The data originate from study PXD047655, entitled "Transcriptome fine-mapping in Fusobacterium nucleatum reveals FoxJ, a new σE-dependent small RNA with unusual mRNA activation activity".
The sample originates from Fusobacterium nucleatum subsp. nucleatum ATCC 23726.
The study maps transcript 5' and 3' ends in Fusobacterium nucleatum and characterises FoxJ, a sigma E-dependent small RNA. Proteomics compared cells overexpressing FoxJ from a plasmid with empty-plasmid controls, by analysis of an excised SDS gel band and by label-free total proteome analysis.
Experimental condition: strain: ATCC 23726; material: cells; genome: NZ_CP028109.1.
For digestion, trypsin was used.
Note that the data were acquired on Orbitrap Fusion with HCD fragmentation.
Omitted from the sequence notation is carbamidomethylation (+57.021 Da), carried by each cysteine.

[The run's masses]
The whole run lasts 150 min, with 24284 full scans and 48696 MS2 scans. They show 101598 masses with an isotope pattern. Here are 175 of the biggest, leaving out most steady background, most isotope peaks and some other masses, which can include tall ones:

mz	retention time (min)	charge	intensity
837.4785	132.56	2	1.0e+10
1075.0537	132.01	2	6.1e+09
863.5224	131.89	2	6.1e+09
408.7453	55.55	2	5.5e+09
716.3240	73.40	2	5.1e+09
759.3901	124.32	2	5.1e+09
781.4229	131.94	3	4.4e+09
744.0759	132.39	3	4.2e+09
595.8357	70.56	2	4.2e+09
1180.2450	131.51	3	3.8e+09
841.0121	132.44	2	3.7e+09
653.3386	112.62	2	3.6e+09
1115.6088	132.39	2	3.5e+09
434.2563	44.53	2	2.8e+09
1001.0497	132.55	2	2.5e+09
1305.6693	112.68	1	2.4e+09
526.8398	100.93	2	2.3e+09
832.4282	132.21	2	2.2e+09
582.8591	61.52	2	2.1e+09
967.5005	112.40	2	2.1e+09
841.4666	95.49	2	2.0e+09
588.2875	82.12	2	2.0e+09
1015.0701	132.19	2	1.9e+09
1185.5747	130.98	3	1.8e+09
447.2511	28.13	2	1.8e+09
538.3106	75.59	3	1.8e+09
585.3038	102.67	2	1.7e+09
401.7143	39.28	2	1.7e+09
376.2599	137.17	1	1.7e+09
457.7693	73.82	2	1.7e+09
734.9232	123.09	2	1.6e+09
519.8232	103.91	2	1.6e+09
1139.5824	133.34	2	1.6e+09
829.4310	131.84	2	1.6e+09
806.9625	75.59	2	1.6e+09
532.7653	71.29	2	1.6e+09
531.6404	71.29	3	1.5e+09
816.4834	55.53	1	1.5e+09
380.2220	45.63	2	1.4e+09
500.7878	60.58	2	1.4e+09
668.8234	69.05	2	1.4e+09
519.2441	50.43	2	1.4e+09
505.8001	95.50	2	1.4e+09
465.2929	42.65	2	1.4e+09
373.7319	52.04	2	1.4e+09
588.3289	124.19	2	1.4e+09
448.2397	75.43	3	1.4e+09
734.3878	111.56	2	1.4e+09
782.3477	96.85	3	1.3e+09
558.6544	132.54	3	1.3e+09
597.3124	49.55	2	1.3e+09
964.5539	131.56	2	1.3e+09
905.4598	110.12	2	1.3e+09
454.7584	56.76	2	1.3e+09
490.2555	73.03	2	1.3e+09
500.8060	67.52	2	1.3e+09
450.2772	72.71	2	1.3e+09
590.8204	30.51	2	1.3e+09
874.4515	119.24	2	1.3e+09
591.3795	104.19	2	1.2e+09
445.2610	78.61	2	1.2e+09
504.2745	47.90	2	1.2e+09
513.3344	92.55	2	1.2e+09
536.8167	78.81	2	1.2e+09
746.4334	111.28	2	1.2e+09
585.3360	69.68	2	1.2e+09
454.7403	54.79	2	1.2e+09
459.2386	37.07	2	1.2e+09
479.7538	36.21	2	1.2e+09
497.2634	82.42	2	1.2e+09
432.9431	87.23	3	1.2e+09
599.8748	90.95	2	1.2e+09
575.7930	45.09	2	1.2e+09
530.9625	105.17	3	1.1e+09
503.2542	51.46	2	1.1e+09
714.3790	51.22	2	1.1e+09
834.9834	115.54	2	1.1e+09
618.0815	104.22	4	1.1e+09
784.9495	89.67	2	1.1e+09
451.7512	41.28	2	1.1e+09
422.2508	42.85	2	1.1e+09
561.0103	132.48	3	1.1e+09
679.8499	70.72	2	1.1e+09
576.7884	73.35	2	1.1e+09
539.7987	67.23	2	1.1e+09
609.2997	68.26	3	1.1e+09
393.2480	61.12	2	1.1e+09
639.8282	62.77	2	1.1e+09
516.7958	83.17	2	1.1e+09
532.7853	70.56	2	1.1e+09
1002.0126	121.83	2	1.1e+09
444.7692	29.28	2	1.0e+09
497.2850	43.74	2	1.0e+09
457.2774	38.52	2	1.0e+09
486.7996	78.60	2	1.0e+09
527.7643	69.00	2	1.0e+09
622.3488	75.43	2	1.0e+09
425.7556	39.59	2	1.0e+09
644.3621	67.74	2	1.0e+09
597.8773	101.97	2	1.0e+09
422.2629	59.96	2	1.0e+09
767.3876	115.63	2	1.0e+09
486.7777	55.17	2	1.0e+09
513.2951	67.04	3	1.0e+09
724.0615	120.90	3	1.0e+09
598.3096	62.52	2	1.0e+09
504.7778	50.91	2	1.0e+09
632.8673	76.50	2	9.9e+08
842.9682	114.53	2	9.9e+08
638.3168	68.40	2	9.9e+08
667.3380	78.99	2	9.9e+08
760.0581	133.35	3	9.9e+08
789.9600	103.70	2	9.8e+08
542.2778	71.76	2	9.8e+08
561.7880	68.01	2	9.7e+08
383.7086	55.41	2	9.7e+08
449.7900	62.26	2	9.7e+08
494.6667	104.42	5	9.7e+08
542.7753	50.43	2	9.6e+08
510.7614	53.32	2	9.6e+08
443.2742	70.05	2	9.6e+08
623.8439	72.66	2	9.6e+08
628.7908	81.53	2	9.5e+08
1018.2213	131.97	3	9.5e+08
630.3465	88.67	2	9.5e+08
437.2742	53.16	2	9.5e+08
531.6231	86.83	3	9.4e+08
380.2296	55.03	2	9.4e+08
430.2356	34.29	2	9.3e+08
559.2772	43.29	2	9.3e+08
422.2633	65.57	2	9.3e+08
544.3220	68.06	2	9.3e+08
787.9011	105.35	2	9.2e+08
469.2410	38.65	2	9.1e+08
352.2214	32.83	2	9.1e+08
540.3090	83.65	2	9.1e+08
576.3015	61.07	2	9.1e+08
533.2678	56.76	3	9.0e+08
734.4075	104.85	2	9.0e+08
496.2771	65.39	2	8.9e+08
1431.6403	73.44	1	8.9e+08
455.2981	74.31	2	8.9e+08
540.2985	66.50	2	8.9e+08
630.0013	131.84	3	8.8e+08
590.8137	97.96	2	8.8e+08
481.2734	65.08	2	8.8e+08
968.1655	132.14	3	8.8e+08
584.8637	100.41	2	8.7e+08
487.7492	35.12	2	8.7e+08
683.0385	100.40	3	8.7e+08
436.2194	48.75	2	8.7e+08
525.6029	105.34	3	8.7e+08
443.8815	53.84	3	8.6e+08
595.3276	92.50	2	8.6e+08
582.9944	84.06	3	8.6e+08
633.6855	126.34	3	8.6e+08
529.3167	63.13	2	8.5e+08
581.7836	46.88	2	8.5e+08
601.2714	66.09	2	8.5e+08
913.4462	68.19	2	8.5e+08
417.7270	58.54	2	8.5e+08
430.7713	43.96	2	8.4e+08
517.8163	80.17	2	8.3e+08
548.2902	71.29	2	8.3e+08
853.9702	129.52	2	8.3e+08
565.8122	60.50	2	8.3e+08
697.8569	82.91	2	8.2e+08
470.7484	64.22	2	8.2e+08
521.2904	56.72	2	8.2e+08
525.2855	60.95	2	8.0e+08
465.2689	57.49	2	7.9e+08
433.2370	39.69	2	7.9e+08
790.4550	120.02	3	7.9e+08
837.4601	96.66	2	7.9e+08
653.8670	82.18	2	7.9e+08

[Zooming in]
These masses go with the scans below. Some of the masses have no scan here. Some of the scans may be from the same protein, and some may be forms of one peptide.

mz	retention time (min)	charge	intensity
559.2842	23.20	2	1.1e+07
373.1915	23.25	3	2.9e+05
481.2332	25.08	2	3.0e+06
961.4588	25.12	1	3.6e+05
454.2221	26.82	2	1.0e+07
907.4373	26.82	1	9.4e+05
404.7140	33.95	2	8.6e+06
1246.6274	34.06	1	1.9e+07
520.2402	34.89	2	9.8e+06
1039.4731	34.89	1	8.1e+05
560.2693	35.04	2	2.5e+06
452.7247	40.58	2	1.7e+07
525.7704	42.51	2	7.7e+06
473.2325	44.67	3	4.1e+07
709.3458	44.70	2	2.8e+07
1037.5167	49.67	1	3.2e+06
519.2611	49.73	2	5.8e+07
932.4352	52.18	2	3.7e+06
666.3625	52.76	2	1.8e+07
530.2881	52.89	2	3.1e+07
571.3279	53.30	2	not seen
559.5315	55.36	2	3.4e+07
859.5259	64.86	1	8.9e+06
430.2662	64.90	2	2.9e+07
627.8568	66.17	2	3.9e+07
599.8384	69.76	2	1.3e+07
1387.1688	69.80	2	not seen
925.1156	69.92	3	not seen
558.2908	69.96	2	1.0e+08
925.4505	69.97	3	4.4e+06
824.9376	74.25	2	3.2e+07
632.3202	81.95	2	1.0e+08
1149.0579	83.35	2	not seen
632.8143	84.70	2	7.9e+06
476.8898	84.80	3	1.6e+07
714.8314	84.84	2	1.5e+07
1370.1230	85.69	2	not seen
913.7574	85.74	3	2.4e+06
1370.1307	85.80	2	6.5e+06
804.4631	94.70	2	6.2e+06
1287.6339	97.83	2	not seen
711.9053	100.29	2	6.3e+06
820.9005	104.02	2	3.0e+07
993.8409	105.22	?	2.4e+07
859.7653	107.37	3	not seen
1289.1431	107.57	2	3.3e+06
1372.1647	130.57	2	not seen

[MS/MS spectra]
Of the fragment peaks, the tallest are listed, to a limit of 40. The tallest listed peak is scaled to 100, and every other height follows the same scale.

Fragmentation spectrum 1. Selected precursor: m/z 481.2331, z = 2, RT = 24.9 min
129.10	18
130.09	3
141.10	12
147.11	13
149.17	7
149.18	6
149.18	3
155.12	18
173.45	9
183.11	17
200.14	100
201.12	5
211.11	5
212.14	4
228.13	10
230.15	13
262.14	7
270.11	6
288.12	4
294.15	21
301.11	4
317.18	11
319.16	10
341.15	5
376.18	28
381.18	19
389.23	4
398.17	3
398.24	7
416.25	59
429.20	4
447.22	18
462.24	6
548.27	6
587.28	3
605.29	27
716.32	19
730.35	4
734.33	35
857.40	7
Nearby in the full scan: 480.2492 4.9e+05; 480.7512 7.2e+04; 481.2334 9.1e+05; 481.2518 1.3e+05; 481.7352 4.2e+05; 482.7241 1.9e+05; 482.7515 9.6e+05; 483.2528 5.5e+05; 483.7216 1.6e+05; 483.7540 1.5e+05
Fragment matches: y1 (147.11); y2 (262.14); y3 (319.16); y4 (376.18); y5 (447.22); y6 (548.27); y7 (605.29); y8 (734.33); b2 (228.13); y1-H2O (129.10); y1-NH3 (130.09); y7-H2O (587.28); y8-H2O (716.32); b2-NH3 (211.11); a2 (200.14); int(EGT-H2O) (270.11); int(EGT) (288.12); int(AGGD) (301.11)
Peptide call: NIEGTAGGDK
Chance of being right: 99%
Source protein: Autotransporter beta-domain protein (HMPREF0397_1159, D5RD74)

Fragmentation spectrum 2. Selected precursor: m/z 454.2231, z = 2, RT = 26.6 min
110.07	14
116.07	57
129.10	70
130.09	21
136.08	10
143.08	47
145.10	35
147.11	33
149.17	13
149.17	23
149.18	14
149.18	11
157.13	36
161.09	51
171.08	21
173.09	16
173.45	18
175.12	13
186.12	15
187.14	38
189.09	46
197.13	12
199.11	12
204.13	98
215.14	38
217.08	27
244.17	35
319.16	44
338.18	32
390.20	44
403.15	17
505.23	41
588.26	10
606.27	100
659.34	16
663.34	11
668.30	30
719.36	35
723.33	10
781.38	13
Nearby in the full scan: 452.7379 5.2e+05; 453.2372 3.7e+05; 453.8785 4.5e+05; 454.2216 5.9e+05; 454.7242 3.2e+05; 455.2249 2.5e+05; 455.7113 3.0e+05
Fragment matches: y1 (147.11); y2 (204.13); y3 (319.16); y4 (390.20); y5 (505.23); y6 (606.27); y7 (719.36); b2 (189.09); y1-H2O (129.10); y1-NH3 (130.09); y2-H2O (186.12); y6-H2O (588.26); b2-H2O (171.08); a2 (161.09); int(TI-CO) (187.14); int(TI-H2O) (197.13); int(TI) (215.14); int(TD) (217.08); int(TDAD) (403.15)
Peptide call: STITDADGK
Chance of being right: 99%
Source protein: Autotransporter beta-domain protein (HMPREF0397_1159, D5RD74)

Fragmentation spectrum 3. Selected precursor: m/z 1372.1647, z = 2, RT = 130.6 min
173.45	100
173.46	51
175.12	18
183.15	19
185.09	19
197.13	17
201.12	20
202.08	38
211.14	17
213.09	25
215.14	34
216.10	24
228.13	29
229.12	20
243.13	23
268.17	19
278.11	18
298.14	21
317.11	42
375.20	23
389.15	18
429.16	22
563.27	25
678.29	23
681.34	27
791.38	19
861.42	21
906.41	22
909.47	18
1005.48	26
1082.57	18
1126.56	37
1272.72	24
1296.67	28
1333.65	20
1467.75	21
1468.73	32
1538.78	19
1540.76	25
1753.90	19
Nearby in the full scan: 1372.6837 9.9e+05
Fragment matches: y1 (175.12); y7 (681.34); y11 (1126.56); y13 (1296.67); y15 (1468.73); y18 (1753.90); b2 (202.08); b3 (317.11); int(LGG) (228.13); int(FNL) (375.20)
Peptide call: NSDITSSGDITLAGN[Deamidated]GIAFNLGGSFTGR
Chance of being right: 30%
Not ruled out: NSDITSSGDITLAGNGIAFNLGGSFTGR as its M+1 isotope (5%); none of these (65%)
The 1 Da shift has two readings: isotope or deamidation.
Source protein: Autotransporter beta-domain protein (HMPREF0397_1159, D5RD74), if the peptide is right

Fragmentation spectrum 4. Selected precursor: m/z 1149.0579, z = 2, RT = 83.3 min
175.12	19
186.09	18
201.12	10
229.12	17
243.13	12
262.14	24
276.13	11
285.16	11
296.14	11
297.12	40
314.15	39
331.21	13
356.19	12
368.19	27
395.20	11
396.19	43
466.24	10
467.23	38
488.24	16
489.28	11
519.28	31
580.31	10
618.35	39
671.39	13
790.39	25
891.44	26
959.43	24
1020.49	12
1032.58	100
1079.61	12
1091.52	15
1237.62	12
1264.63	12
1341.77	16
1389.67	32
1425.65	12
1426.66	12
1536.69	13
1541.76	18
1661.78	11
Fragment matches: y2 (262.14); y5 (519.28); y6 (618.35); y8 (790.39); y9 (891.44); y10 (1020.49); y11 (1091.52); y14 (1425.65); b2 (186.09); b3 (314.15); y15-NH3 (1536.69); b3-H2O (296.14); b3-NH3 (297.12); b4-H2O (395.20); b4-NH3 (396.19); b5-H2O (466.24); b5-NH3 (467.23); b6-NH3 (580.31); int(TV) (201.12); int(FQ) (276.13); int(GQV) (285.16); int(GQVA) (356.19); y14 isotope (1426.66)
Peptide call: QGQVALFQGNYAETGDVGTVDK
Chance of being right: 90%
Source protein: Autotransporter beta-domain protein (HMPREF0397_1159, D5RD74)

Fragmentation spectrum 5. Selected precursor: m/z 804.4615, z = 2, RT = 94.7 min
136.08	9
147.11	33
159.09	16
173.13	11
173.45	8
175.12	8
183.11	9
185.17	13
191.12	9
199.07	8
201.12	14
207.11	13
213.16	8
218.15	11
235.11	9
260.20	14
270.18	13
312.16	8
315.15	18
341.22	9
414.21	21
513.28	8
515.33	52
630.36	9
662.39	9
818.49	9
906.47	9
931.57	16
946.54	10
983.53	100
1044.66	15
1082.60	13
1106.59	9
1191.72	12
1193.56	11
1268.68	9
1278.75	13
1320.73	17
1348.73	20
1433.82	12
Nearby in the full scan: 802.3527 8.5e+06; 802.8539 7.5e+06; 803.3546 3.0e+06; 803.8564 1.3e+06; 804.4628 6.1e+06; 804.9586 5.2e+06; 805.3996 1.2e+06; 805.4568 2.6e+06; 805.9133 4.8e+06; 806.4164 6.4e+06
Fragment matches: y1 (147.11); y2 (260.20); y6 (662.39); y7 (818.49); y8 (931.57); y9 (1044.66); y10 (1191.72); y11 (1278.75); b2 (201.12); b8 (946.54); b12 (1348.73); b2-H2O (183.11); b3-H2O (312.16); a2 (173.13); a12 (1320.73); Imm-Y (136.08)
Peptide call: LSESFILRPYAALK
Chance of being right: 99%
Source protein: Autotransporter beta-domain protein (HMPREF0397_1159, D5RD74)

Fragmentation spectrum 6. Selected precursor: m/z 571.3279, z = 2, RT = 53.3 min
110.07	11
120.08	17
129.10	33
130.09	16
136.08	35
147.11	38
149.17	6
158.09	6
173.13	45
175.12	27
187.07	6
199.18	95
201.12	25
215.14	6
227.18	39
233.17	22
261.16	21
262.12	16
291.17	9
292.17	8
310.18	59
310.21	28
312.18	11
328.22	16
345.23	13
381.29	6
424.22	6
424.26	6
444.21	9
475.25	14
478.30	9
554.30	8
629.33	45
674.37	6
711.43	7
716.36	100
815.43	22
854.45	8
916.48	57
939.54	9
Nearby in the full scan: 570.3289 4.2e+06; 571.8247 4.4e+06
Fragment matches: y1 (175.12); y3 (345.23); y9(2+) (478.30); b2 (187.07); b9 (854.45); y1-NH3 (158.09); y7-NH3 (711.43)
Peptide call: GENLRGGLGLR
Chance of being right: 45%
Not ruled out: GENIRGGLGLR (45%)
I/L variants: identical fragment masses.
Source protein: Autotransporter beta-domain protein (HMPREF0397_1159, D5RD74)
Apparently also in the isolation window: LITVSGPPSSGK (2+), giving y1 (147.11); b2 (227.18); y3 (291.17); b3 (328.22); y5 (475.25); y7 (629.33); y8 (716.36); y9 (815.43); y10 (916.48)

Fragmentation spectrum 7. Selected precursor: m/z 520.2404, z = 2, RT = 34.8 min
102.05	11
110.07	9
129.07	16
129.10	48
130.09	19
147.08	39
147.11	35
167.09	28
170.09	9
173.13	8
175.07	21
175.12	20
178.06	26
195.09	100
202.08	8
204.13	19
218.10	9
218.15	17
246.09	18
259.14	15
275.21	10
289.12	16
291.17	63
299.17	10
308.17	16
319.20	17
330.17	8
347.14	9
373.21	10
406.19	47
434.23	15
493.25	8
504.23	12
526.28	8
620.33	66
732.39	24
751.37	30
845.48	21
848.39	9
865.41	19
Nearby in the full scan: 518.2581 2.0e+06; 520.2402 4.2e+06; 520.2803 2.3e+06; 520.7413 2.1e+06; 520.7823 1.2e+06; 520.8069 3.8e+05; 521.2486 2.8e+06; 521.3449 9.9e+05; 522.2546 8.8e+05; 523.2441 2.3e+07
Fragment matches: y1 (147.11); y2 (204.13); y3 (291.17); y4 (406.19); y6 (620.33); y7 (751.37); y8 (865.41); b2 (175.07); b3 (289.12); y1-H2O (129.10); y1-NH3 (130.09); y8-NH3 (848.39); a2 (147.08); int(SN) (202.08); int(NM-CO) (218.10); int(NM) (246.09); int(TLD) (330.17); int(NMT) (347.14)
Peptide call: SSNMTLDSGK
Chance of being right: 99%
Source protein: Autotransporter beta-domain protein (HMPREF0397_1159, D5RD74)

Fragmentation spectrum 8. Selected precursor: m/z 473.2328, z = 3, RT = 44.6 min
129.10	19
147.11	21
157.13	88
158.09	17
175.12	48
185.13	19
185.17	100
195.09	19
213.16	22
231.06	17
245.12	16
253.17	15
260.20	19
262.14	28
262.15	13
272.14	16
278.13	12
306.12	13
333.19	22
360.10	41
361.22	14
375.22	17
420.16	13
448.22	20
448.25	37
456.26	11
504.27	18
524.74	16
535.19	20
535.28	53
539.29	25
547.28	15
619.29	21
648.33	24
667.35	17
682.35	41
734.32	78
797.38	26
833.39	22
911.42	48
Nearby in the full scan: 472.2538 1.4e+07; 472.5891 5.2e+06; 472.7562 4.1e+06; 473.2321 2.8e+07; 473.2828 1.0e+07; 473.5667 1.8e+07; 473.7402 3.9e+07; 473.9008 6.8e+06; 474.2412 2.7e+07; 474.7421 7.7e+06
Fragment matches: y1 (175.12); y2 (262.15); y3 (361.22); y4 (448.25); y5 (535.28); y6 (682.35); y7 (797.38); y8 (911.42); y9(2+) (524.74); b2 (185.13); y1-NH3 (158.09); y2-NH3 (245.12); a2 (157.13)
Peptide call: ALQGHNDFSSVSR
Chance of being right: 99%
Source protein: Autotransporter beta-domain protein (HMPREF0397_1159, D5RD74)
Apparently also in the isolation window: LRPGDQVTVDSAR (3+), giving y3 (333.19); y4 (448.22); b5 (539.29); y5 (547.28); y6 (648.33); b6 (667.35)

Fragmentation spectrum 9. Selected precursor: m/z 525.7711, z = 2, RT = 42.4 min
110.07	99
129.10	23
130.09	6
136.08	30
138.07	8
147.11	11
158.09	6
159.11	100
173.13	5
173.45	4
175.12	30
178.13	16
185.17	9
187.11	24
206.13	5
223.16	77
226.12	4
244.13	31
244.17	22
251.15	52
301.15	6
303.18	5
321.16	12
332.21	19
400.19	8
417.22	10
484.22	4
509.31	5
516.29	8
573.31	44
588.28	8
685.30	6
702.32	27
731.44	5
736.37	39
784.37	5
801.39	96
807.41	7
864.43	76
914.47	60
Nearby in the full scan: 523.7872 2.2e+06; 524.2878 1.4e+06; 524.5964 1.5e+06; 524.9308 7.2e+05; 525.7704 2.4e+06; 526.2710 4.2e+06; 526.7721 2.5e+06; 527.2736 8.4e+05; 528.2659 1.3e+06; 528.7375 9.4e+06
Fragment matches: y1 (175.12); y3 (303.18); y4 (417.22); y5 (516.29); y6 (573.31); y7 (736.37); y8 (807.41); y9 (864.43); b2 (187.11); b3 (244.13); y1-NH3 (158.09); y4-NH3 (400.19); b3-H2O (226.12); a2 (159.11); Imm-Y (136.08)
Peptide call: SVGAYGVNGAR
Chance of being right: 99%
Source protein: Autotransporter beta-domain protein (HMPREF0397_1159, D5RD74)
Apparently also in the isolation window: HLVNSYYR (2+), giving b2 (251.15); y4 (588.28); y5 (702.32); y6 (801.39); y7 (914.47)

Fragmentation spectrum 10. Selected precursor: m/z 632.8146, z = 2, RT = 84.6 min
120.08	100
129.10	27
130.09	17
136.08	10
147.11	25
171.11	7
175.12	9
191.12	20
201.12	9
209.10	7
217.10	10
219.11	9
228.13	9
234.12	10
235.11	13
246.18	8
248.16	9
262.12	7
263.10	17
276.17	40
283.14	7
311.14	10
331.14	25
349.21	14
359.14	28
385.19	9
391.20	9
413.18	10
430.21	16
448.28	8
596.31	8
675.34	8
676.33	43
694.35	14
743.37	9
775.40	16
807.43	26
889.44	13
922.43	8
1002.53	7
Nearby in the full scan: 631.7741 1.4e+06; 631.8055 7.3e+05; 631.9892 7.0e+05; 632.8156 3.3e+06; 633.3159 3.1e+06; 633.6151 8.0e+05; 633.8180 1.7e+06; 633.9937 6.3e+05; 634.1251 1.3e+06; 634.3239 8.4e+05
Fragment matches: y1 (175.12); y2 (276.17); y3 (391.20); y6 (676.33); y7 (775.40); y8 (889.44); y9 (1002.53); b2 (263.10); a2 (235.11); int(GI) (171.11); int(LN) (228.13); Imm-F (120.08)
Peptide call: FDLNVGIDN[Deamidated]TR
Chance of being right: 50%
Not ruled out: FDLNVGLDN[Deamidated]TR (50%)
I/L variants: identical fragment masses.
Source protein: Autotransporter beta-domain protein (HMPREF0397_1159, D5RD74)

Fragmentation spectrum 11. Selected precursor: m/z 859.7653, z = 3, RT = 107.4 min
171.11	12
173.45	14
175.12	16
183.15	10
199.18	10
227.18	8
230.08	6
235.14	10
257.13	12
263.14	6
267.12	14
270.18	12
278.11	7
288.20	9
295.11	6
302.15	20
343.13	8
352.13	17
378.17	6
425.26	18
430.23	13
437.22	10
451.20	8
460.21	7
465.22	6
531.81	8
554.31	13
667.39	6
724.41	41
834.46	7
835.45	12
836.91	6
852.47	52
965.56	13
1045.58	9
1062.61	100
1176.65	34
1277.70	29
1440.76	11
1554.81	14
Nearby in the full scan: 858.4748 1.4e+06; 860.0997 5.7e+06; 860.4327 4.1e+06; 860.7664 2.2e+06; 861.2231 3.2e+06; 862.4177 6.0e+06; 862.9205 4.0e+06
Fragment matches: y1 (175.12); y2 (288.20); y3 (425.26); y4 (554.31); y5 (667.39); y6 (724.41); y7 (852.47); y8 (965.56); y9 (1062.61); y9(2+) (531.81); y10 (1176.65); y11 (1277.70); y12 (1440.76); y13 (1554.81); b2 (171.11); b3 (302.15); b4 (465.22); y7-H2O (834.46); y7-NH3 (835.45); y9-NH3 (1045.58); a4 (437.22); int(YV-CO) (235.14); int(YV) (263.14); int(MY-CO) (267.12); int(NY) (278.11); int(MY) (295.11); int(GMY) (352.13); int(YVD) (378.17); int(GMYV) (451.20)
Peptide call: IGMYVDTSGVNYTNPIQGLEHLR
Chance of being right: 99%
Source protein: Autotransporter beta-domain protein (HMPREF0397_1159, D5RD74)

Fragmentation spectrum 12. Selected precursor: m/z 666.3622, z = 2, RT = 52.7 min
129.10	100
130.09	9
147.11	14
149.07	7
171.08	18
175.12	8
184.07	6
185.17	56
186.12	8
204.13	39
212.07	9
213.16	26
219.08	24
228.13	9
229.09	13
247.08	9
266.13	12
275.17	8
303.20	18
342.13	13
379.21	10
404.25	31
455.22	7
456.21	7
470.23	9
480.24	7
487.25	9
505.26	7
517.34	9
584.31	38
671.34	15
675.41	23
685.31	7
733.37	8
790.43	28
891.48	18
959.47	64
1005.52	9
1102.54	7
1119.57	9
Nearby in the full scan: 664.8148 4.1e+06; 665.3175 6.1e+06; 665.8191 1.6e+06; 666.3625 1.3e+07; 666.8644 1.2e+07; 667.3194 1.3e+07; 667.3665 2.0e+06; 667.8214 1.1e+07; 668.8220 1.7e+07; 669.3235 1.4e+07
Fragment matches: y1 (147.11); y2 (204.13); y3 (303.20); y4 (404.25); y5 (517.34); y7 (675.41); y8 (790.43); y9 (891.48); y10 (1005.52); y11 (1119.57); b2 (213.16); y1-H2O (129.10); y1-NH3 (130.09); y2-H2O (186.12); y11-NH3 (1102.54); a2 (185.17); int(LN) (228.13); int(NN) (229.09)
Peptide call: VLNNTN[Deamidated]GTITVGK
Chance of being right: 99%
Source protein: Autotransporter beta-domain protein (HMPREF0397_1159, D5RD74)

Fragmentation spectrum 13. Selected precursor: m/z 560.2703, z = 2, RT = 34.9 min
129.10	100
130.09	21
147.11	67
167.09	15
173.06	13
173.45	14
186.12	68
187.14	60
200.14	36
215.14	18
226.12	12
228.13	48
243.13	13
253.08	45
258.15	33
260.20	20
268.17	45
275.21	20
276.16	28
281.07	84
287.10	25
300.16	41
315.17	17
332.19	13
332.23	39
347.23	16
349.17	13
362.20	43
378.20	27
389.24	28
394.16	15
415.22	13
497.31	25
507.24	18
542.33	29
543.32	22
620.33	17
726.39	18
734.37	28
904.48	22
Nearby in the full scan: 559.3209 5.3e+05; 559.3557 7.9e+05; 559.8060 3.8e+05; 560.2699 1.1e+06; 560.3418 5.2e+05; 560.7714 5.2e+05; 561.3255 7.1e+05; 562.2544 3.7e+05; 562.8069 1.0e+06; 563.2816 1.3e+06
Fragment matches: y1 (147.11); y4 (378.20); y5 (507.24); y6 (620.33); y7 (734.37); b2 (173.06); b3 (287.10); y1-H2O (129.10); y1-NH3 (130.09)
Peptide call: N[Deamidated]GNVNLESGSK
Chance of being right: 95%
Source protein: Autotransporter beta-domain protein (HMPREF0397_1159, D5RD74)

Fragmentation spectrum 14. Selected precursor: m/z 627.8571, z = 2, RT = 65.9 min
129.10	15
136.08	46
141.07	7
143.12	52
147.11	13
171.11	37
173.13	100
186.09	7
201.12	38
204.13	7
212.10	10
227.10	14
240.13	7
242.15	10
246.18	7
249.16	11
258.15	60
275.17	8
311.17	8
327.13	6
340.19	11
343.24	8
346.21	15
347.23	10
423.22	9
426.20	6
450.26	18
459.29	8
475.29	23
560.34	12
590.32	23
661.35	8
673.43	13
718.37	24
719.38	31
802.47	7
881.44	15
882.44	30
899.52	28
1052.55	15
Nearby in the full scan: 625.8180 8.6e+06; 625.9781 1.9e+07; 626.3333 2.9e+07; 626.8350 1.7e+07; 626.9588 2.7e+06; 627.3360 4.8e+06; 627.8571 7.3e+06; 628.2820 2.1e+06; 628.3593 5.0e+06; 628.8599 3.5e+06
Fragment matches: y1 (147.11); y2 (204.13); y3 (275.17); y4 (346.21); y5 (459.29); y6 (560.34); y7 (673.43); y8 (802.47); y9 (899.52); y9(2+) (450.26); b2 (171.11); b3 (242.15); y1-H2O (129.10); y3-NH3 (258.15); a2 (143.12); int(PEL) (340.19)
Peptide call: AVANPELTIAAGK
Chance of being right: 99%
Source protein: Autotransporter beta-domain protein (HMPREF0397_1159, D5RD74)

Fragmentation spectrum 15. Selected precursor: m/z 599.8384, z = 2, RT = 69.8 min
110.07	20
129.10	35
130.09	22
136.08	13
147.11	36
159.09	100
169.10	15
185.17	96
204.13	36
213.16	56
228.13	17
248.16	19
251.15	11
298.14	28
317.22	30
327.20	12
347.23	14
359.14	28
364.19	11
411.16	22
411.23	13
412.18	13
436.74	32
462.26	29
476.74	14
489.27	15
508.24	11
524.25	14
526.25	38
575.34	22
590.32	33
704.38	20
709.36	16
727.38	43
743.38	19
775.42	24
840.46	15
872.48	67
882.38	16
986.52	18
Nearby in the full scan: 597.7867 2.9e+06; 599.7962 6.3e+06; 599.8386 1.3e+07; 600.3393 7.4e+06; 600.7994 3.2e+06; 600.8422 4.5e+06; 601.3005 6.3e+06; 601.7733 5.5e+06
Fragment matches: y1 (147.11); y2 (248.16); y3 (347.23); y4 (462.26); y5 (575.34); y6 (704.38); y7 (775.42); y8 (872.48); y8(2+) (436.74); y9 (986.52); b2 (213.16); b3 (327.20); y1-H2O (129.10); y1-NH3 (130.09); a2 (185.17); int(PA) (169.10); int(LN) (228.13); int(PAE) (298.14); int(PAEI) (411.23); int(NPAE) (412.18); int(PAEID) (526.25)
Peptide call: VLNPAEIDVTK
Chance of being right: 99%
Source protein: Autotransporter beta-domain protein (HMPREF0397_1159, D5RD74)

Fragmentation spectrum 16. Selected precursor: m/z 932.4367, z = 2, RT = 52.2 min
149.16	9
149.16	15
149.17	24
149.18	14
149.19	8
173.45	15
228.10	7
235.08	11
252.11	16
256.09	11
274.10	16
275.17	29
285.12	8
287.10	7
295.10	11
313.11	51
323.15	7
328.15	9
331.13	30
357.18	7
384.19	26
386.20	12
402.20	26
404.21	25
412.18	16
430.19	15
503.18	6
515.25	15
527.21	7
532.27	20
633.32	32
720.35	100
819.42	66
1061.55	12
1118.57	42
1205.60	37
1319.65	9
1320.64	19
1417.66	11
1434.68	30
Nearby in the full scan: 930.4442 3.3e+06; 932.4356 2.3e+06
Fragment matches: y3 (275.17); y4 (404.21); y5 (532.27); y6 (633.32); y7 (720.35); y8 (819.42); y10 (1061.55); y11 (1118.57); y12 (1205.60); y13 (1320.64); y14 (1434.68); b3 (274.10); b4 (331.13); b5 (430.19); y4-H2O (386.20); y5-NH3 (515.25); b3-H2O (256.09); b4-H2O (313.11); b5-H2O (412.18); b6-NH3 (527.21); a5 (402.20)
Peptide call: DGTGVNN[Deamidated]SGEIVSTQEGAK
Chance of being right: 50%
Not ruled out: DGTGVN[Deamidated]NSGEIVSTQEGAK (45%)
Positional isomers that this scan does not fully resolve.
Source protein: Autotransporter beta-domain protein (HMPREF0397_1159, D5RD74)

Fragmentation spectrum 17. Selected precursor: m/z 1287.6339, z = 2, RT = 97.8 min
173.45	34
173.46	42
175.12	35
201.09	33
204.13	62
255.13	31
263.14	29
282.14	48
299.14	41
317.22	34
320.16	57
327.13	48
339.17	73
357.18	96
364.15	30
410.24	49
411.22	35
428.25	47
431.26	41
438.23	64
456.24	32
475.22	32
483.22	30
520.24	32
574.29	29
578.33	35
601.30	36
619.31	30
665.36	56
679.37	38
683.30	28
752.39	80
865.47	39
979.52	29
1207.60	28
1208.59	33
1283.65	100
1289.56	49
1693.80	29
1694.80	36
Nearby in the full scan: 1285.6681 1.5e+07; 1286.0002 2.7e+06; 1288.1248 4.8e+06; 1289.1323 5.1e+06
Fragment matches: y2 (204.13); y3 (317.22); y4 (431.26); y5 (578.33); y6 (665.36); y7 (752.39); y8 (865.47); y9 (979.52); y11 (1207.60); y17 (1693.80); b2 (201.09); b4 (357.18); b5 (456.24); b6 (619.31); b3-H2O (282.14); b4-H2O (339.17); b5-H2O (438.23); b6-H2O (601.30); a5 (428.25); int(VY) (263.14); int(YY-CO) (299.14); int(GVY) (320.16); int(YY) (327.13); int(GVYY) (483.22); y11 isotope (1208.59); y17 isotope (1694.80)
Peptide call: EAVGVYYVGN[Deamidated]GGTVNNNLSSFNIGK
Chance of being right: 75%
Not ruled out: EAVGVYYVGNGGTVNN[Deamidated]NLSSFNIGK (10%); EAVGVYYVGNGGTVN[Deamidated]NNLSSFNIGK (5%)
Positional isomers that this scan does not fully resolve.
Source protein: Autotransporter beta-domain protein (HMPREF0397_1159, D5RD74)

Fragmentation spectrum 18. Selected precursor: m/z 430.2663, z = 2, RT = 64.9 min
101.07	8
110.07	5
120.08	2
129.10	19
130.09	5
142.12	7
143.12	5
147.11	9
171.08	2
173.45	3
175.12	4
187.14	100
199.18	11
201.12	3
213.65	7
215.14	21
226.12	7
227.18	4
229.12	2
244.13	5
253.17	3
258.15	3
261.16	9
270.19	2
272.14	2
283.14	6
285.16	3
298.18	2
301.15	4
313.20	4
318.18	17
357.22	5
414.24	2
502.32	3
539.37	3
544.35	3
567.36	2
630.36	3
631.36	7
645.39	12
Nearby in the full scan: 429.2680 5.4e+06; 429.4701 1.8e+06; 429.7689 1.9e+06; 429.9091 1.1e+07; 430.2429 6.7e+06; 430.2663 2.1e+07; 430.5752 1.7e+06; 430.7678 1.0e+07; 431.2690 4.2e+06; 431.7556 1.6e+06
Fragment matches: y1 (147.11); y2 (261.16); y3 (318.18); y5 (544.35); y6 (645.39); b2 (215.14); y1-H2O (129.10); y1-NH3 (130.09); y2-NH3 (244.13); y3-NH3 (301.15); y4-NH3 (414.24); b3-H2O (298.18); a2 (187.14); int(LL-CO) (199.18); int(LL) (227.18); int(LGN) (285.16)
Peptide call: TITLLGNK
Chance of being right: 99%
Source protein: Autotransporter beta-domain protein (HMPREF0397_1159, D5RD74)

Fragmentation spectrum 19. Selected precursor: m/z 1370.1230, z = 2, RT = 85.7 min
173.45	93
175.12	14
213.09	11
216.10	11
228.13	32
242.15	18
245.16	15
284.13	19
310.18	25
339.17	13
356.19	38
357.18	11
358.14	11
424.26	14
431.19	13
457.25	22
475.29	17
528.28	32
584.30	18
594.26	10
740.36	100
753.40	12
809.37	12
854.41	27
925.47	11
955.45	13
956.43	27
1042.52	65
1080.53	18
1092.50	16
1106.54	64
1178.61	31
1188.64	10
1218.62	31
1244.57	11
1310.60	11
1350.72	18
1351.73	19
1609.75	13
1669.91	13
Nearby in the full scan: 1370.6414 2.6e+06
Fragment matches: y2 (310.18); y3 (457.25); y4 (528.28); y6 (740.36); y7 (854.41); y8 (955.45); b3 (228.13); b4 (356.19); b6 (584.30); b9 (925.47); b4-NH3 (339.17); b8-NH3 (809.37); int(PDA) (284.13); int(QID) (357.18); int(DQN) (358.14); int(PDAF) (431.19); int(PDAFY) (594.26)
Peptide call: GGLQIDQNVNLDNDSNSTNPDAFYK
Chance of being right: 90%
Source protein: Autotransporter beta-domain protein (HMPREF0397_1159, D5RD74)

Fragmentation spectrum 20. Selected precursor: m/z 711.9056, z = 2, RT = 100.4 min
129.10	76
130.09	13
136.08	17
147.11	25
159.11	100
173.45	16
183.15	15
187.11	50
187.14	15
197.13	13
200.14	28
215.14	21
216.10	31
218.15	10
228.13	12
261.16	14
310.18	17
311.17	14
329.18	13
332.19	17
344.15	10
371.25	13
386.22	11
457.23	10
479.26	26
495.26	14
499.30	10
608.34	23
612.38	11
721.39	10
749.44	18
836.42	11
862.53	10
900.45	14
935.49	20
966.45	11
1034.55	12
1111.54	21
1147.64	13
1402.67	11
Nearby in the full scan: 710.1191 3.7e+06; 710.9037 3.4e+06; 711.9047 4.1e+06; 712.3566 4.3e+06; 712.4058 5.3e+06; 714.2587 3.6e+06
Fragment matches: y1 (147.11); y2 (218.15); y3 (332.19); y4 (479.26); y6 (721.39); y7 (836.42); y8 (935.49); y9 (1034.55); y10 (1147.64); y1-H2O (129.10); y1-NH3 (130.09); y2-H2O (200.14); b3-H2O (371.25); int(VDE) (344.15); int(VDEI) (457.23)
Peptide call: KFLVVDEIFNAK
Chance of being right: 99%
Source protein: Autotransporter beta-domain protein (HMPREF0397_1159, D5RD74)

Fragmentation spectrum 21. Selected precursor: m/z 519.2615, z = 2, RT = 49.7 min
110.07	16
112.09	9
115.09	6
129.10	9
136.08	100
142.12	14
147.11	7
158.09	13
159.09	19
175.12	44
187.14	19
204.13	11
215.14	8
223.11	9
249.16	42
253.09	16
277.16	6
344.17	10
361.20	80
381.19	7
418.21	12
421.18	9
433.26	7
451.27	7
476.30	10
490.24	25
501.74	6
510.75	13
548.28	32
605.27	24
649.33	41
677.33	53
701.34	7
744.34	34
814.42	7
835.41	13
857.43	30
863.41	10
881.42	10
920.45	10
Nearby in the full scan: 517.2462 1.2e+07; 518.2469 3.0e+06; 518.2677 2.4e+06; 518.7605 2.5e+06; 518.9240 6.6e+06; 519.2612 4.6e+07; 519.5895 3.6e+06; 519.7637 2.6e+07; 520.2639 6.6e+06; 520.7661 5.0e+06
Fragment matches: y1 (175.12); y2 (361.20); y3 (490.24); y4 (605.27); y5(2+) (381.19); b2 (277.16); b3 (433.26); b4 (548.28); b5 (677.33); b6 (863.41); y1-NH3 (158.09); y2-NH3 (344.17); y5-NH3 (744.34); y6-NH3 (857.43); a2 (249.16); a5 (649.33); a6 (835.41); precursor-NH3(2+) (510.75); Imm-R-NH3 (112.09); Imm-Y (136.08); Imm-W (159.09)
Peptide call: YLRDEWR
Chance of being right: 99%
Source protein: Autotransporter beta-domain protein (HMPREF0397_1159, D5RD74)

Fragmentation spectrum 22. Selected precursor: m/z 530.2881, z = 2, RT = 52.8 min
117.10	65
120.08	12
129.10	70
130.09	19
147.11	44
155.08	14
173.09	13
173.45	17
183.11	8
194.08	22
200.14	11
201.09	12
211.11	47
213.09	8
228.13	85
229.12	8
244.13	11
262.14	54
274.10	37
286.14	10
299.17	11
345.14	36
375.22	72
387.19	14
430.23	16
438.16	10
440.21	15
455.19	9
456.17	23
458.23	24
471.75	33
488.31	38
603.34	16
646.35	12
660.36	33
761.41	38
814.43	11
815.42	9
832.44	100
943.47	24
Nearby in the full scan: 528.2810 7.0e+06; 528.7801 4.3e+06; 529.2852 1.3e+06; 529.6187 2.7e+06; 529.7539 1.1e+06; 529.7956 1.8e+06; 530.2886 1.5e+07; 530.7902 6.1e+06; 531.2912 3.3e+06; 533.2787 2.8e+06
Fragment matches: y1 (147.11); y2 (262.14); y3 (375.22); y4 (488.31); y5 (603.34); y6 (660.36); y7 (761.41); y8 (832.44); b2 (228.13); b3 (299.17); y1-H2O (129.10); y1-NH3 (130.09); y2-H2O (244.13); y8-H2O (814.43); y8-NH3 (815.42); y9-NH3 (943.47); y9-H2O(2+) (471.75); b2-NH3 (211.11); b5-NH3 (440.21); a2 (200.14); int(AT-H2O) (155.08); int(AT) (173.09); int(DI) (229.12); int(TGD) (274.10); int(GDI) (286.14); int(ATGD) (345.14); int(TGDI) (387.19)
Peptide call: VQATGDILDK
Chance of being right: 99%
Source protein: Autotransporter beta-domain protein (HMPREF0397_1159, D5RD74)

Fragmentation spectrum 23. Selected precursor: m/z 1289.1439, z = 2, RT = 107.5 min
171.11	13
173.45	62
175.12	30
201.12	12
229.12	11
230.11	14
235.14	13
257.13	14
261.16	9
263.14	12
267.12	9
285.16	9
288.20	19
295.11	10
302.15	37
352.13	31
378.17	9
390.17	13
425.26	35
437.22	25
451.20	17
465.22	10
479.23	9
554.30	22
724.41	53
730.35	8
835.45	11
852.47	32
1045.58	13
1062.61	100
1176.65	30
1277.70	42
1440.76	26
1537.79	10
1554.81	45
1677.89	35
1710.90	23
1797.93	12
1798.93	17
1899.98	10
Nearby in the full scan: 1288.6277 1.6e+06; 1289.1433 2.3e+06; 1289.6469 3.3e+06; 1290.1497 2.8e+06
Same neutral mass as scan 11, in a different charge state and at about the same time. Recurring here: scan 11's y4, y6, y7, y9, y10, y11, y12 and y13.
Fragment matches: y1 (175.12); y2 (288.20); y3 (425.26); y4 (554.30); y6 (724.41); y7 (852.47); y9 (1062.61); y10 (1176.65); y11 (1277.70); y12 (1440.76); y13 (1554.81); y15 (1710.90); y16 (1797.93); b2 (171.11); b3 (302.15); b4 (465.22); y7-NH3 (835.45); y9-NH3 (1045.58); y13-NH3 (1537.79); a4 (437.22); int(YV-CO) (235.14); int(YV) (263.14); int(MY-CO) (267.12); int(MY) (295.11); int(GMY) (352.13); int(YVD) (378.17); int(GMYV) (451.20); y16 isotope (1798.93)
Peptide call: IGMYVDTSGVNYTNPIQGLEHLR
Chance of being right: 99%
Source protein: Autotransporter beta-domain protein (HMPREF0397_1159, D5RD74)

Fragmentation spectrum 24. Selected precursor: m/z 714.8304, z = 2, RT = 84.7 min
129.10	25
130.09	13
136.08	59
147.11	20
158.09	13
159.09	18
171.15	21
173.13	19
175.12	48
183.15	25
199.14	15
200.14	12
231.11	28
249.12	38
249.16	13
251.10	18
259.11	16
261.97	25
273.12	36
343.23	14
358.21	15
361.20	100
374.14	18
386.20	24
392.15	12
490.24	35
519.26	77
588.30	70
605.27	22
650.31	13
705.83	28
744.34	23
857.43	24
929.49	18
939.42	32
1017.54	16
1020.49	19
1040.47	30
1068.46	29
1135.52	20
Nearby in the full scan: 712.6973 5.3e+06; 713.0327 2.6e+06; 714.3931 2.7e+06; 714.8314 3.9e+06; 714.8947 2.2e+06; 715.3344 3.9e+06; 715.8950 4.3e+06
Against scan 21, the neutral mass is about 391.14 Da heavier. Recurring here: scan 21's y1, y2, y3 and y4. Moved by the same mass: that scan's b4 to 939.42 (b7 here), b5 to 1068.46 (b8 here).
Fragment matches: y1 (175.12); y2 (361.20); y3 (490.24); y4 (605.27); y7(2+) (519.26); y9(2+) (650.31); b3 (392.15); b7 (939.42); b8 (1068.46); y1-NH3 (158.09); y5-NH3 (744.34); y6-NH3 (857.43); y7-NH3 (1020.49); y8-NH3 (1135.52); b2-H2O (259.11); b3-H2O (374.14); a2 (249.12); a8 (1040.47); precursor-H2O(2+) (705.83); Imm-Y (136.08); Imm-W (159.09)
Peptide call: EFDYLRDEWR
Chance of being right: 99%
Source protein: Autotransporter beta-domain protein (HMPREF0397_1159, D5RD74)

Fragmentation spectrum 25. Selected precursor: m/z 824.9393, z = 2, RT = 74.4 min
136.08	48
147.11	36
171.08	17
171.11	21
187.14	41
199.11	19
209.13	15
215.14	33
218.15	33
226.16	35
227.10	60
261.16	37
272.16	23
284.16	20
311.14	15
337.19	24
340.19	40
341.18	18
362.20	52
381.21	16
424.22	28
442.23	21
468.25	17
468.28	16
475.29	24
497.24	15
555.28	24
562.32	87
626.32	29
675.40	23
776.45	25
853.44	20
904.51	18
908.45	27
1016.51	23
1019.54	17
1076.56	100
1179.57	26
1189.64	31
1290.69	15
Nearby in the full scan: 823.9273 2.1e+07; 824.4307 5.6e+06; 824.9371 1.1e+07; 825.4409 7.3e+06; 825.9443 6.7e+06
Fragment matches: y1 (147.11); y2 (261.16); y3 (362.20); y4 (475.29); y5 (562.32); y6 (675.40); y7 (776.45); y8 (904.51); y9 (1019.54); y10 (1076.56); y11 (1189.64); y12 (1290.69); b2 (171.11); b3 (272.16); b4-H2O (341.18); b5-H2O (442.23); int(TL-CO) (187.14); int(TL) (215.14)
Peptide call: LGTSTLGDQTISLTNK
Chance of being right: 99%
Source protein: Autotransporter beta-domain protein (HMPREF0397_1159, D5RD74)
Apparently also in the isolation window: KPEIYYNIASSYAK (2+), giving y2 (218.15); b2 (226.16); y3 (381.21); y4 (468.25); b4 (468.28); y5 (555.28); y6 (626.32); y8 (853.44); b7 (908.45); y9 (1016.51); y10 (1179.57)

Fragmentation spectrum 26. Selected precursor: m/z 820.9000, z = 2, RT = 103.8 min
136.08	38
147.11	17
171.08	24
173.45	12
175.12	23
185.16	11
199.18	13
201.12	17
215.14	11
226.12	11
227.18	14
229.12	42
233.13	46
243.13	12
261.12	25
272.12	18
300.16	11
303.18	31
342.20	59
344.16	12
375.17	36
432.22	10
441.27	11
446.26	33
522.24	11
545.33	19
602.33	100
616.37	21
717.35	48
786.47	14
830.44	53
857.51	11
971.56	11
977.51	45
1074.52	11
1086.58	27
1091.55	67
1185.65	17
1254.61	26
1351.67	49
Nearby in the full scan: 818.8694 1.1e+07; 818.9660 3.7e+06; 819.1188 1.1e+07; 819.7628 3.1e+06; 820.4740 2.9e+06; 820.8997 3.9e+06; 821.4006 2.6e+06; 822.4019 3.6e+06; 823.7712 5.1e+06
Fragment matches: y1 (175.12); y2 (303.18); y3 (432.22); y5 (602.33); y6 (717.35); y7 (830.44); y8 (977.51); y9 (1091.55); y10 (1254.61); y11 (1351.67); y9-NH3 (1074.52); b2-H2O (171.08); b3-H2O (272.12); int(LD-CO) (201.12); int(LE-CO) (215.14); int(LD) (229.12); int(PY-CO) (233.13); int(LE) (243.13); int(PY) (261.12); int(TTP) (300.16); int(PYN) (375.17); int(PYNF) (522.24); Imm-Y (136.08)
Peptide call: STTPYNFLDGLEQR
Chance of being right: 99%
Source protein: Autotransporter beta-domain protein (HMPREF0397_1159, D5RD74)

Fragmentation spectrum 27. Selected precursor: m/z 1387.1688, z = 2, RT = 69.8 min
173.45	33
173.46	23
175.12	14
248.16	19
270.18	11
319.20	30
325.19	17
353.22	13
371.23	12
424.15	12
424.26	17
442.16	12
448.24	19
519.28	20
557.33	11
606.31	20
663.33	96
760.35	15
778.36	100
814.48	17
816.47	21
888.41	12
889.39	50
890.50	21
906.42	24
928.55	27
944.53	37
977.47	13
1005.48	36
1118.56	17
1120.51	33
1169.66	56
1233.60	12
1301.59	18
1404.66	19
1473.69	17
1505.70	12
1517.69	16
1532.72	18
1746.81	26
Fragment matches: y2 (248.16); y3 (319.20); y4 (448.24); y5 (519.28); y6 (606.31); y7 (663.33); y8 (778.36); y9 (906.42); y10 (1005.48); y11 (1120.51); y12 (1233.60); y14 (1404.66); y16 (1532.72); b3 (270.18); b4 (371.23); y8-H2O (760.35); y9-H2O (888.41); y9-NH3 (889.39); b4-H2O (353.22); b5-H2O (424.26)
Peptide call: GIVTANDGQGTNLGAGNIDVQN[Deamidated]GSAEATK
Chance of being right: 99%
Source protein: Autotransporter beta-domain protein (HMPREF0397_1159, D5RD74)

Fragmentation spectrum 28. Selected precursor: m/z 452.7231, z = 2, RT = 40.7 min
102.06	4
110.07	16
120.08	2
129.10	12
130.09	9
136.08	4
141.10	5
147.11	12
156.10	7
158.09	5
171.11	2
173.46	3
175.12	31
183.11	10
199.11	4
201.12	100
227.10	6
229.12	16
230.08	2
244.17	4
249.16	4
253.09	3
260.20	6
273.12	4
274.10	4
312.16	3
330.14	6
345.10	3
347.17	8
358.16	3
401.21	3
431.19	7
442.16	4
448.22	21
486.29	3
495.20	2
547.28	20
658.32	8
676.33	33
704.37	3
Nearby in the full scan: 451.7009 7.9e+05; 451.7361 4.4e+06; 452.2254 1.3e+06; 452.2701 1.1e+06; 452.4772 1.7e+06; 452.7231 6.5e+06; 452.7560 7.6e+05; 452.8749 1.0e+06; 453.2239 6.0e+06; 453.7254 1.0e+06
Fragment matches: y1 (175.12); y3 (347.17); y4 (448.22); y5 (547.28); y6 (676.33); b2 (229.12); b3 (358.16); y1-NH3 (158.09); y2-NH3 (273.12); y3-NH3 (330.14); y4-NH3 (431.19); y6-H2O (658.32); a2 (201.12); int(TGD) (274.10); Imm-E (102.06)
Peptide call: DIEVTGDR
Chance of being right: 99%
Source protein: Autotransporter beta-domain protein (HMPREF0397_1159, D5RD74)

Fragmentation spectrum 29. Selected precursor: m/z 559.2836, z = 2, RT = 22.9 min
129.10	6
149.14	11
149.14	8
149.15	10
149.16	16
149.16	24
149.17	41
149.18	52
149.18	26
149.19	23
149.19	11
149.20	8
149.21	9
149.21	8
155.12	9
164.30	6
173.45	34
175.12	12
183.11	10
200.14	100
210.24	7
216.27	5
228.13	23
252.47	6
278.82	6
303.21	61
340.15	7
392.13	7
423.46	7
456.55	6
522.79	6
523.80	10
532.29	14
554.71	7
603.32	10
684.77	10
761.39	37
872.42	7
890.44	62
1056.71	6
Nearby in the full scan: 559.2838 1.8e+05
Against scan 1, this peptide measures about 156.10 Da heavier. Recurring here: scan 1's b2. Moved by the same mass: that scan's y1 to 303.21 (y2 here), y4 to 532.29 (y5 here), y5 to 603.32 (y6 here), y7 to 761.39 (y8 here), y8 to 890.44 (y9 here).
Fragment matches: y1 (175.12); y2 (303.21); y5 (532.29); y6 (603.32); y8 (761.39); y9 (890.44); b2 (228.13); y9-H2O (872.42); b3-NH3 (340.15); a2 (200.14)
Peptide call: NIEGTAGGDKR
Chance of being right: 99%
Source protein: Autotransporter beta-domain protein (HMPREF0397_1159, D5RD74)

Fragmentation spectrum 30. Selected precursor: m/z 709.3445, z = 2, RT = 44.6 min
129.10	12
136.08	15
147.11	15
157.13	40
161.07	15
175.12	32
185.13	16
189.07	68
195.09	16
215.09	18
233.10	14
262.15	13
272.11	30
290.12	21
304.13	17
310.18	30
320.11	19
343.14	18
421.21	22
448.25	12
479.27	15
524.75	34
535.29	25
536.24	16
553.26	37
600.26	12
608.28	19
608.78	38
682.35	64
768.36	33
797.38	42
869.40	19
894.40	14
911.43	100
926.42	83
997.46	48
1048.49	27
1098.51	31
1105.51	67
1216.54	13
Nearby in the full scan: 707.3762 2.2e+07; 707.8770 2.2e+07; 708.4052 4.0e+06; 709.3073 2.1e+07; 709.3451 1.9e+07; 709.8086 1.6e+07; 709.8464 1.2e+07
The same neutral mass as scan 8, in a different charge state and at about the same time. Shared peaks include scan 8's y1, y2, y4, y5, y6, y7, y8 and y9(2+).
Fragment matches: y1 (175.12); y2 (262.15); y4 (448.25); y5 (535.29); y6 (682.35); y7 (797.38); y8 (911.43); y9 (1048.49); y9(2+) (524.75); y10 (1105.51); y10(2+) (553.26); b2 (185.13); y8-NH3 (894.40); y11-NH3 (1216.54); y11-H2O(2+) (608.28); y11-NH3(2+) (608.78); a2 (157.13); int(GH) (195.09); int(FSSV) (421.21)
Peptide call: ALQGHNDFSSVSR
Chance of being right: 99%
Source protein: Autotransporter beta-domain protein (HMPREF0397_1159, D5RD74)
Apparently also in the isolation window: MGMTAGTSQNEYK (2+), giving y1 (147.11); b2 (189.07); y2 (310.18); b3 (320.11); y6 (768.36); y7 (869.40); y8 (926.42); y9 (997.46); y10 (1098.51)

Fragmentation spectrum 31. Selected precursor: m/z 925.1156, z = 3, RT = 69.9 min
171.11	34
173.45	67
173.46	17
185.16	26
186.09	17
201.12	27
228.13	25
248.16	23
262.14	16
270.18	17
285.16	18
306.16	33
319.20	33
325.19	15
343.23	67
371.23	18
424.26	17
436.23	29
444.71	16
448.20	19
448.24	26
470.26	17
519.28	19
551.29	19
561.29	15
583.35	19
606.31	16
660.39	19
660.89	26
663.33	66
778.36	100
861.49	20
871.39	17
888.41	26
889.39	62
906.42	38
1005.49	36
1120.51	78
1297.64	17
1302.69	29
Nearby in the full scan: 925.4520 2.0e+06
The same neutral mass as scan 27, at another charge and at about the same time. Shared peaks include scan 27's y4, y5, y6, y7, y8, y9, y10 and y11.
Fragment matches: y2 (248.16); y3 (319.20); y4 (448.24); y5 (519.28); y6 (606.31); y7 (663.33); y8 (778.36); y9 (906.42); y10 (1005.49); y11 (1120.51); b2 (171.11); b3 (270.18); b4 (371.23); y9-H2O (888.41); y9-NH3 (889.39); y9-H2O(2+) (444.71); b5-H2O (424.26); a4 (343.23); int(AN) (186.09); int(VT) (201.12); int(NL) (228.13); int(NLG) (285.16)
Peptide call: GIVTANDGQGTNLGAGNIDVQN[Deamidated]GSAEATK
Chance of being right: 90%
Source protein: Autotransporter beta-domain protein (HMPREF0397_1159, D5RD74)

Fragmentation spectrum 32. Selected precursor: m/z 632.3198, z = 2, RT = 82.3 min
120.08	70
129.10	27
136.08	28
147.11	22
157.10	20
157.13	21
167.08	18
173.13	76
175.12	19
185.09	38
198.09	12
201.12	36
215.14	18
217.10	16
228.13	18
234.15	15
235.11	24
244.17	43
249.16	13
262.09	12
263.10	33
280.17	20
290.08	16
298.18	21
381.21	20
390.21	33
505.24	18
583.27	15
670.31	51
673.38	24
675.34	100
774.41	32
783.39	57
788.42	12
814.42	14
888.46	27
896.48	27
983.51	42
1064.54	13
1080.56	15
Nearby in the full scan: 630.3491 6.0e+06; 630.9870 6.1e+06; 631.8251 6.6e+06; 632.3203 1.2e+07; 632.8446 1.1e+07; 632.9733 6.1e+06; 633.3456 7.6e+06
Fragment matches: y1 (175.12); y3 (390.21); y4 (505.24); y6 (675.34); y7 (774.41); y8 (888.46); b2 (263.10); a2 (235.11); Imm-F (120.08)
Peptide call: FDLNVGIDNTR
Chance of being right: 50%
Not ruled out: FDLNVGLDNTR (50%)
I/L variants: identical fragment masses.
Source protein: Autotransporter beta-domain protein (HMPREF0397_1159, D5RD74)
Apparently also in the isolation window: IAPSILSSDFSK (2+), giving y1 (147.11); y2 (234.15); y3 (381.21); y5 (583.27); y6 (670.31); y7 (783.39); y8 (896.48); y9 (983.51); y10 (1080.56)

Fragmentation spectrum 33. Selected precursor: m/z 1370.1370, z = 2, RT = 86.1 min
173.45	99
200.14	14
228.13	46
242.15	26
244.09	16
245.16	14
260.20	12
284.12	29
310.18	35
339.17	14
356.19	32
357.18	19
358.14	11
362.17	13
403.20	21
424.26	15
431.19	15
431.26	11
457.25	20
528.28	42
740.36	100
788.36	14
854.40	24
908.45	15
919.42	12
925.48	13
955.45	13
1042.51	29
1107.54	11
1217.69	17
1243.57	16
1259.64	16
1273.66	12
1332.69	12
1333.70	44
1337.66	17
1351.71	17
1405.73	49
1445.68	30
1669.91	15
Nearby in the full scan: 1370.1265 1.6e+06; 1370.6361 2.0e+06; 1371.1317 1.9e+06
Same precursor as scan 19 and at about the same time. Shared peaks include scan 19's b4, b9, y2, y3, y4, y6, y7 and y8.
Fragment matches: y2 (310.18); y3 (457.25); y4 (528.28); y6 (740.36); y7 (854.40); y8 (955.45); y11 (1243.57); b3 (228.13); b4 (356.19); b9 (925.48); b4-NH3 (339.17); b9-NH3 (908.45); a3 (200.14); int(PDA) (284.12); int(QID) (357.18); int(DQN) (358.14); int(PDAF) (431.19)
Peptide call: GGLQIDQNVNLDNDSNSTNPDAFYK
Chance of being right: 90%
Source protein: Autotransporter beta-domain protein (HMPREF0397_1159, D5RD74)

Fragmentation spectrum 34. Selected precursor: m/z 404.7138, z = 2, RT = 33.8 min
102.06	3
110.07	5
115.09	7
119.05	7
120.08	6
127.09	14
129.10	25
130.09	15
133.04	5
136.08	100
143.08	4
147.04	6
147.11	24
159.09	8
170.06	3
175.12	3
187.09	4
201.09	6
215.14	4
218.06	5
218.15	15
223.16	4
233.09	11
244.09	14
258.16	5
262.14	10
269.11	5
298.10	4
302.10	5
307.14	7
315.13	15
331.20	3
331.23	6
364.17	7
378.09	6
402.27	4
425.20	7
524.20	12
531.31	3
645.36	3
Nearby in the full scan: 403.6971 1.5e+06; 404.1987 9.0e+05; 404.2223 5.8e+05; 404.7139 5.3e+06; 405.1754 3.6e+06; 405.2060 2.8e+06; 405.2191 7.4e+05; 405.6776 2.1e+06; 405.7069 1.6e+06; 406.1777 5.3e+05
Fragment matches: y1 (147.11); y2 (218.15); y3 (331.23); y4 (402.27); y5 (531.31); y6 (645.36); y1-H2O (129.10); y1-NH3 (130.09); int(EA) (201.09); int(NE) (244.09); int(NEA) (315.13); Imm-E (102.06); Imm-Y (136.08)
Peptide call: YNEALAK
Chance of being right: 99%
Source protein: Autotransporter beta-domain protein (HMPREF0397_1159, D5RD74)

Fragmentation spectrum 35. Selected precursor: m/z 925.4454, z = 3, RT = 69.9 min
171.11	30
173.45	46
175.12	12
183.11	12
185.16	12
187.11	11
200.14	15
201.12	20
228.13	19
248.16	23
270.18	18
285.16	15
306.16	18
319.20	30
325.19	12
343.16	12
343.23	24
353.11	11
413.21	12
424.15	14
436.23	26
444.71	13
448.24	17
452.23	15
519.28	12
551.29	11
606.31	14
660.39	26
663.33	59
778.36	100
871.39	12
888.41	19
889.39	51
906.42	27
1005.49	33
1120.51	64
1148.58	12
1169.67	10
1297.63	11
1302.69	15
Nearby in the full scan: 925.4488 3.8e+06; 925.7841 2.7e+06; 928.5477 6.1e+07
Fragment matches: y2 (248.16); y3 (319.20); y4 (448.24); y5 (519.28); y6 (606.31); y7 (663.33); y8 (778.36); y9 (906.42); y10 (1005.49); y11 (1120.51); b2 (171.11); b3 (270.18); y9-H2O (888.41); y9-NH3 (889.39); y9-H2O(2+) (444.71); int(VT-H2O) (183.11); int(NL-CO) (200.14); int(VT) (201.12); int(NL) (228.13); int(NLG) (285.16); int(NID) (343.16)
Peptide call: GIVTANDGQGTNLGAGNIDVQN[Deamidated]GSAEATK as its M+1 isotope
Chance of being right: 90%
Source protein: Autotransporter beta-domain protein (HMPREF0397_1159, D5RD74)

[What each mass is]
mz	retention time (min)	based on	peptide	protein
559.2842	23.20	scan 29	NIEGTAGGDKR	Autotransporter beta-domain protein (D5RD74)
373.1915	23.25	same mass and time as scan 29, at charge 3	NIEGTAGGDKR	Autotransporter beta-domain protein (D5RD74)
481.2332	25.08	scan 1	NIEGTAGGDK	Autotransporter beta-domain protein (D5RD74)
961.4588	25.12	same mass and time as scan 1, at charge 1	NIEGTAGGDK	Autotransporter beta-domain protein (D5RD74)
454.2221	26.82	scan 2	STITDADGK	Autotransporter beta-domain protein (D5RD74)
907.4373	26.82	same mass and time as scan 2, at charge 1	STITDADGK	Autotransporter beta-domain protein (D5RD74)
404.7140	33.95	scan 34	YNEALAK	Autotransporter beta-domain protein (D5RD74)
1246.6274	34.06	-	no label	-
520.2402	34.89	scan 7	SSNMTLDSGK	Autotransporter beta-domain protein (D5RD74)
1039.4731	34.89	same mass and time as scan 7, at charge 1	SSNMTLDSGK	Autotransporter beta-domain protein (D5RD74)
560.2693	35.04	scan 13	N[Deamidated]GNVNLESGSK	Autotransporter beta-domain protein (D5RD74)
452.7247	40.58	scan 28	DIEVTGDR	Autotransporter beta-domain protein (D5RD74)
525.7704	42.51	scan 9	SVGAYGVNGAR	Autotransporter beta-domain protein (D5RD74)
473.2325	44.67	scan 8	ALQGHNDFSSVSR	Autotransporter beta-domain protein (D5RD74)
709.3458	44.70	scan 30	ALQGHNDFSSVSR	Autotransporter beta-domain protein (D5RD74)
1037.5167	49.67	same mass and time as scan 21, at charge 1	YLRDEWR	Autotransporter beta-domain protein (D5RD74)
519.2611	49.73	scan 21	YLRDEWR	Autotransporter beta-domain protein (D5RD74)
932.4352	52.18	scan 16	DGTGVNN[Deamidated]SGEIVSTQEGAK (site uncertain)	Autotransporter beta-domain protein (D5RD74)
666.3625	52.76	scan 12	VLNNTN[Deamidated]GTITVGK	Autotransporter beta-domain protein (D5RD74)
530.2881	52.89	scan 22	VQATGDILDK	Autotransporter beta-domain protein (D5RD74)
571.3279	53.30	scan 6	GENLRGGLGLR (I or L uncertain)	Autotransporter beta-domain protein (D5RD74)
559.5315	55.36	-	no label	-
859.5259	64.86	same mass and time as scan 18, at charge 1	TITLLGNK	Autotransporter beta-domain protein (D5RD74)
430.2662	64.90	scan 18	TITLLGNK	Autotransporter beta-domain protein (D5RD74)
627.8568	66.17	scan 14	AVANPELTIAAGK	Autotransporter beta-domain protein (D5RD74)
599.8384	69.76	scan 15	VLNPAEIDVTK	Autotransporter beta-domain protein (D5RD74)
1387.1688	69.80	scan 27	GIVTANDGQGTNLGAGNIDVQN[Deamidated]GSAEATK	Autotransporter beta-domain protein (D5RD74)
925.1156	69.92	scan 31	GIVTANDGQGTNLGAGNIDVQN[Deamidated]GSAEATK	Autotransporter beta-domain protein (D5RD74)
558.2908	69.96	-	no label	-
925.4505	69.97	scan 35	GIVTANDGQGTNLGAGNIDVQN[Deamidated]GSAEATK as its M+1 isotope	Autotransporter beta-domain protein (D5RD74)
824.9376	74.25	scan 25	LGTSTLGDQTISLTNK	Autotransporter beta-domain protein (D5RD74)
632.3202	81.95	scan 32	FDLNVGIDNTR (I or L uncertain)	Autotransporter beta-domain protein (D5RD74)
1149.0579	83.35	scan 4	QGQVALFQGNYAETGDVGTVDK	Autotransporter beta-domain protein (D5RD74)
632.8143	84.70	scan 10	FDLNVGIDN[Deamidated]TR (I or L uncertain)	Autotransporter beta-domain protein (D5RD74)
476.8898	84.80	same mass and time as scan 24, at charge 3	EFDYLRDEWR	Autotransporter beta-domain protein (D5RD74)
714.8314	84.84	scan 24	EFDYLRDEWR	Autotransporter beta-domain protein (D5RD74)
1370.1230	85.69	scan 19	GGLQIDQNVNLDNDSNSTNPDAFYK	Autotransporter beta-domain protein (D5RD74)
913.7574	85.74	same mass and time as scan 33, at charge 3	GGLQIDQNVNLDNDSNSTNPDAFYK	Autotransporter beta-domain protein (D5RD74)
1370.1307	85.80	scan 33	GGLQIDQNVNLDNDSNSTNPDAFYK	Autotransporter beta-domain protein (D5RD74)
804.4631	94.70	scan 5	LSESFILRPYAALK	Autotransporter beta-domain protein (D5RD74)
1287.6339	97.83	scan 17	EAVGVYYVGN[Deamidated]GGTVNNNLSSFNIGK (site uncertain)	Autotransporter beta-domain protein (D5RD74)
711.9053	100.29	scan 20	KFLVVDEIFNAK	Autotransporter beta-domain protein (D5RD74)
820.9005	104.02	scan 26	STTPYNFLDGLEQR	Autotransporter beta-domain protein (D5RD74)
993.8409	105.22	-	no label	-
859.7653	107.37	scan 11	IGMYVDTSGVNYTNPIQGLEHLR	Autotransporter beta-domain protein (D5RD74)
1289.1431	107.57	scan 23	IGMYVDTSGVNYTNPIQGLEHLR	Autotransporter beta-domain protein (D5RD74)
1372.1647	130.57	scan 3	NSDITSSGDITLAGN[Deamidated]GIAFNLGGSFTGR (only a guess)	Autotransporter beta-domain protein (D5RD74), if the peptide is right

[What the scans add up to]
- Scans 1, 2, 4, 5, 6, 7, 8, 9, 10, 11, 12, 13, 14, 15, 16, 17, 18, 19, 20, 21, 22, 23, 24, 25, 26, 27, 28, 29, 30, 31, 32, 33, 34 and 35: 28 peptides of Autotransporter beta-domain protein (HMPREF0397_1159, D5RD74). These scans cover residues 931-955, 960-969, 976-997, 1032-1039, 1051-1063, 1074-1089, 1288-1319, 1363-1381, 1491-1501, 1513-1537, 1763-1802, 1818-1837, 1855-1890, 1922-1928, 1973-1986, 2033-2052, 2162-2173, 2193-2206, 2300-2310 and 2323-2333 of its 2336 residues. Scan 3 may belong here too.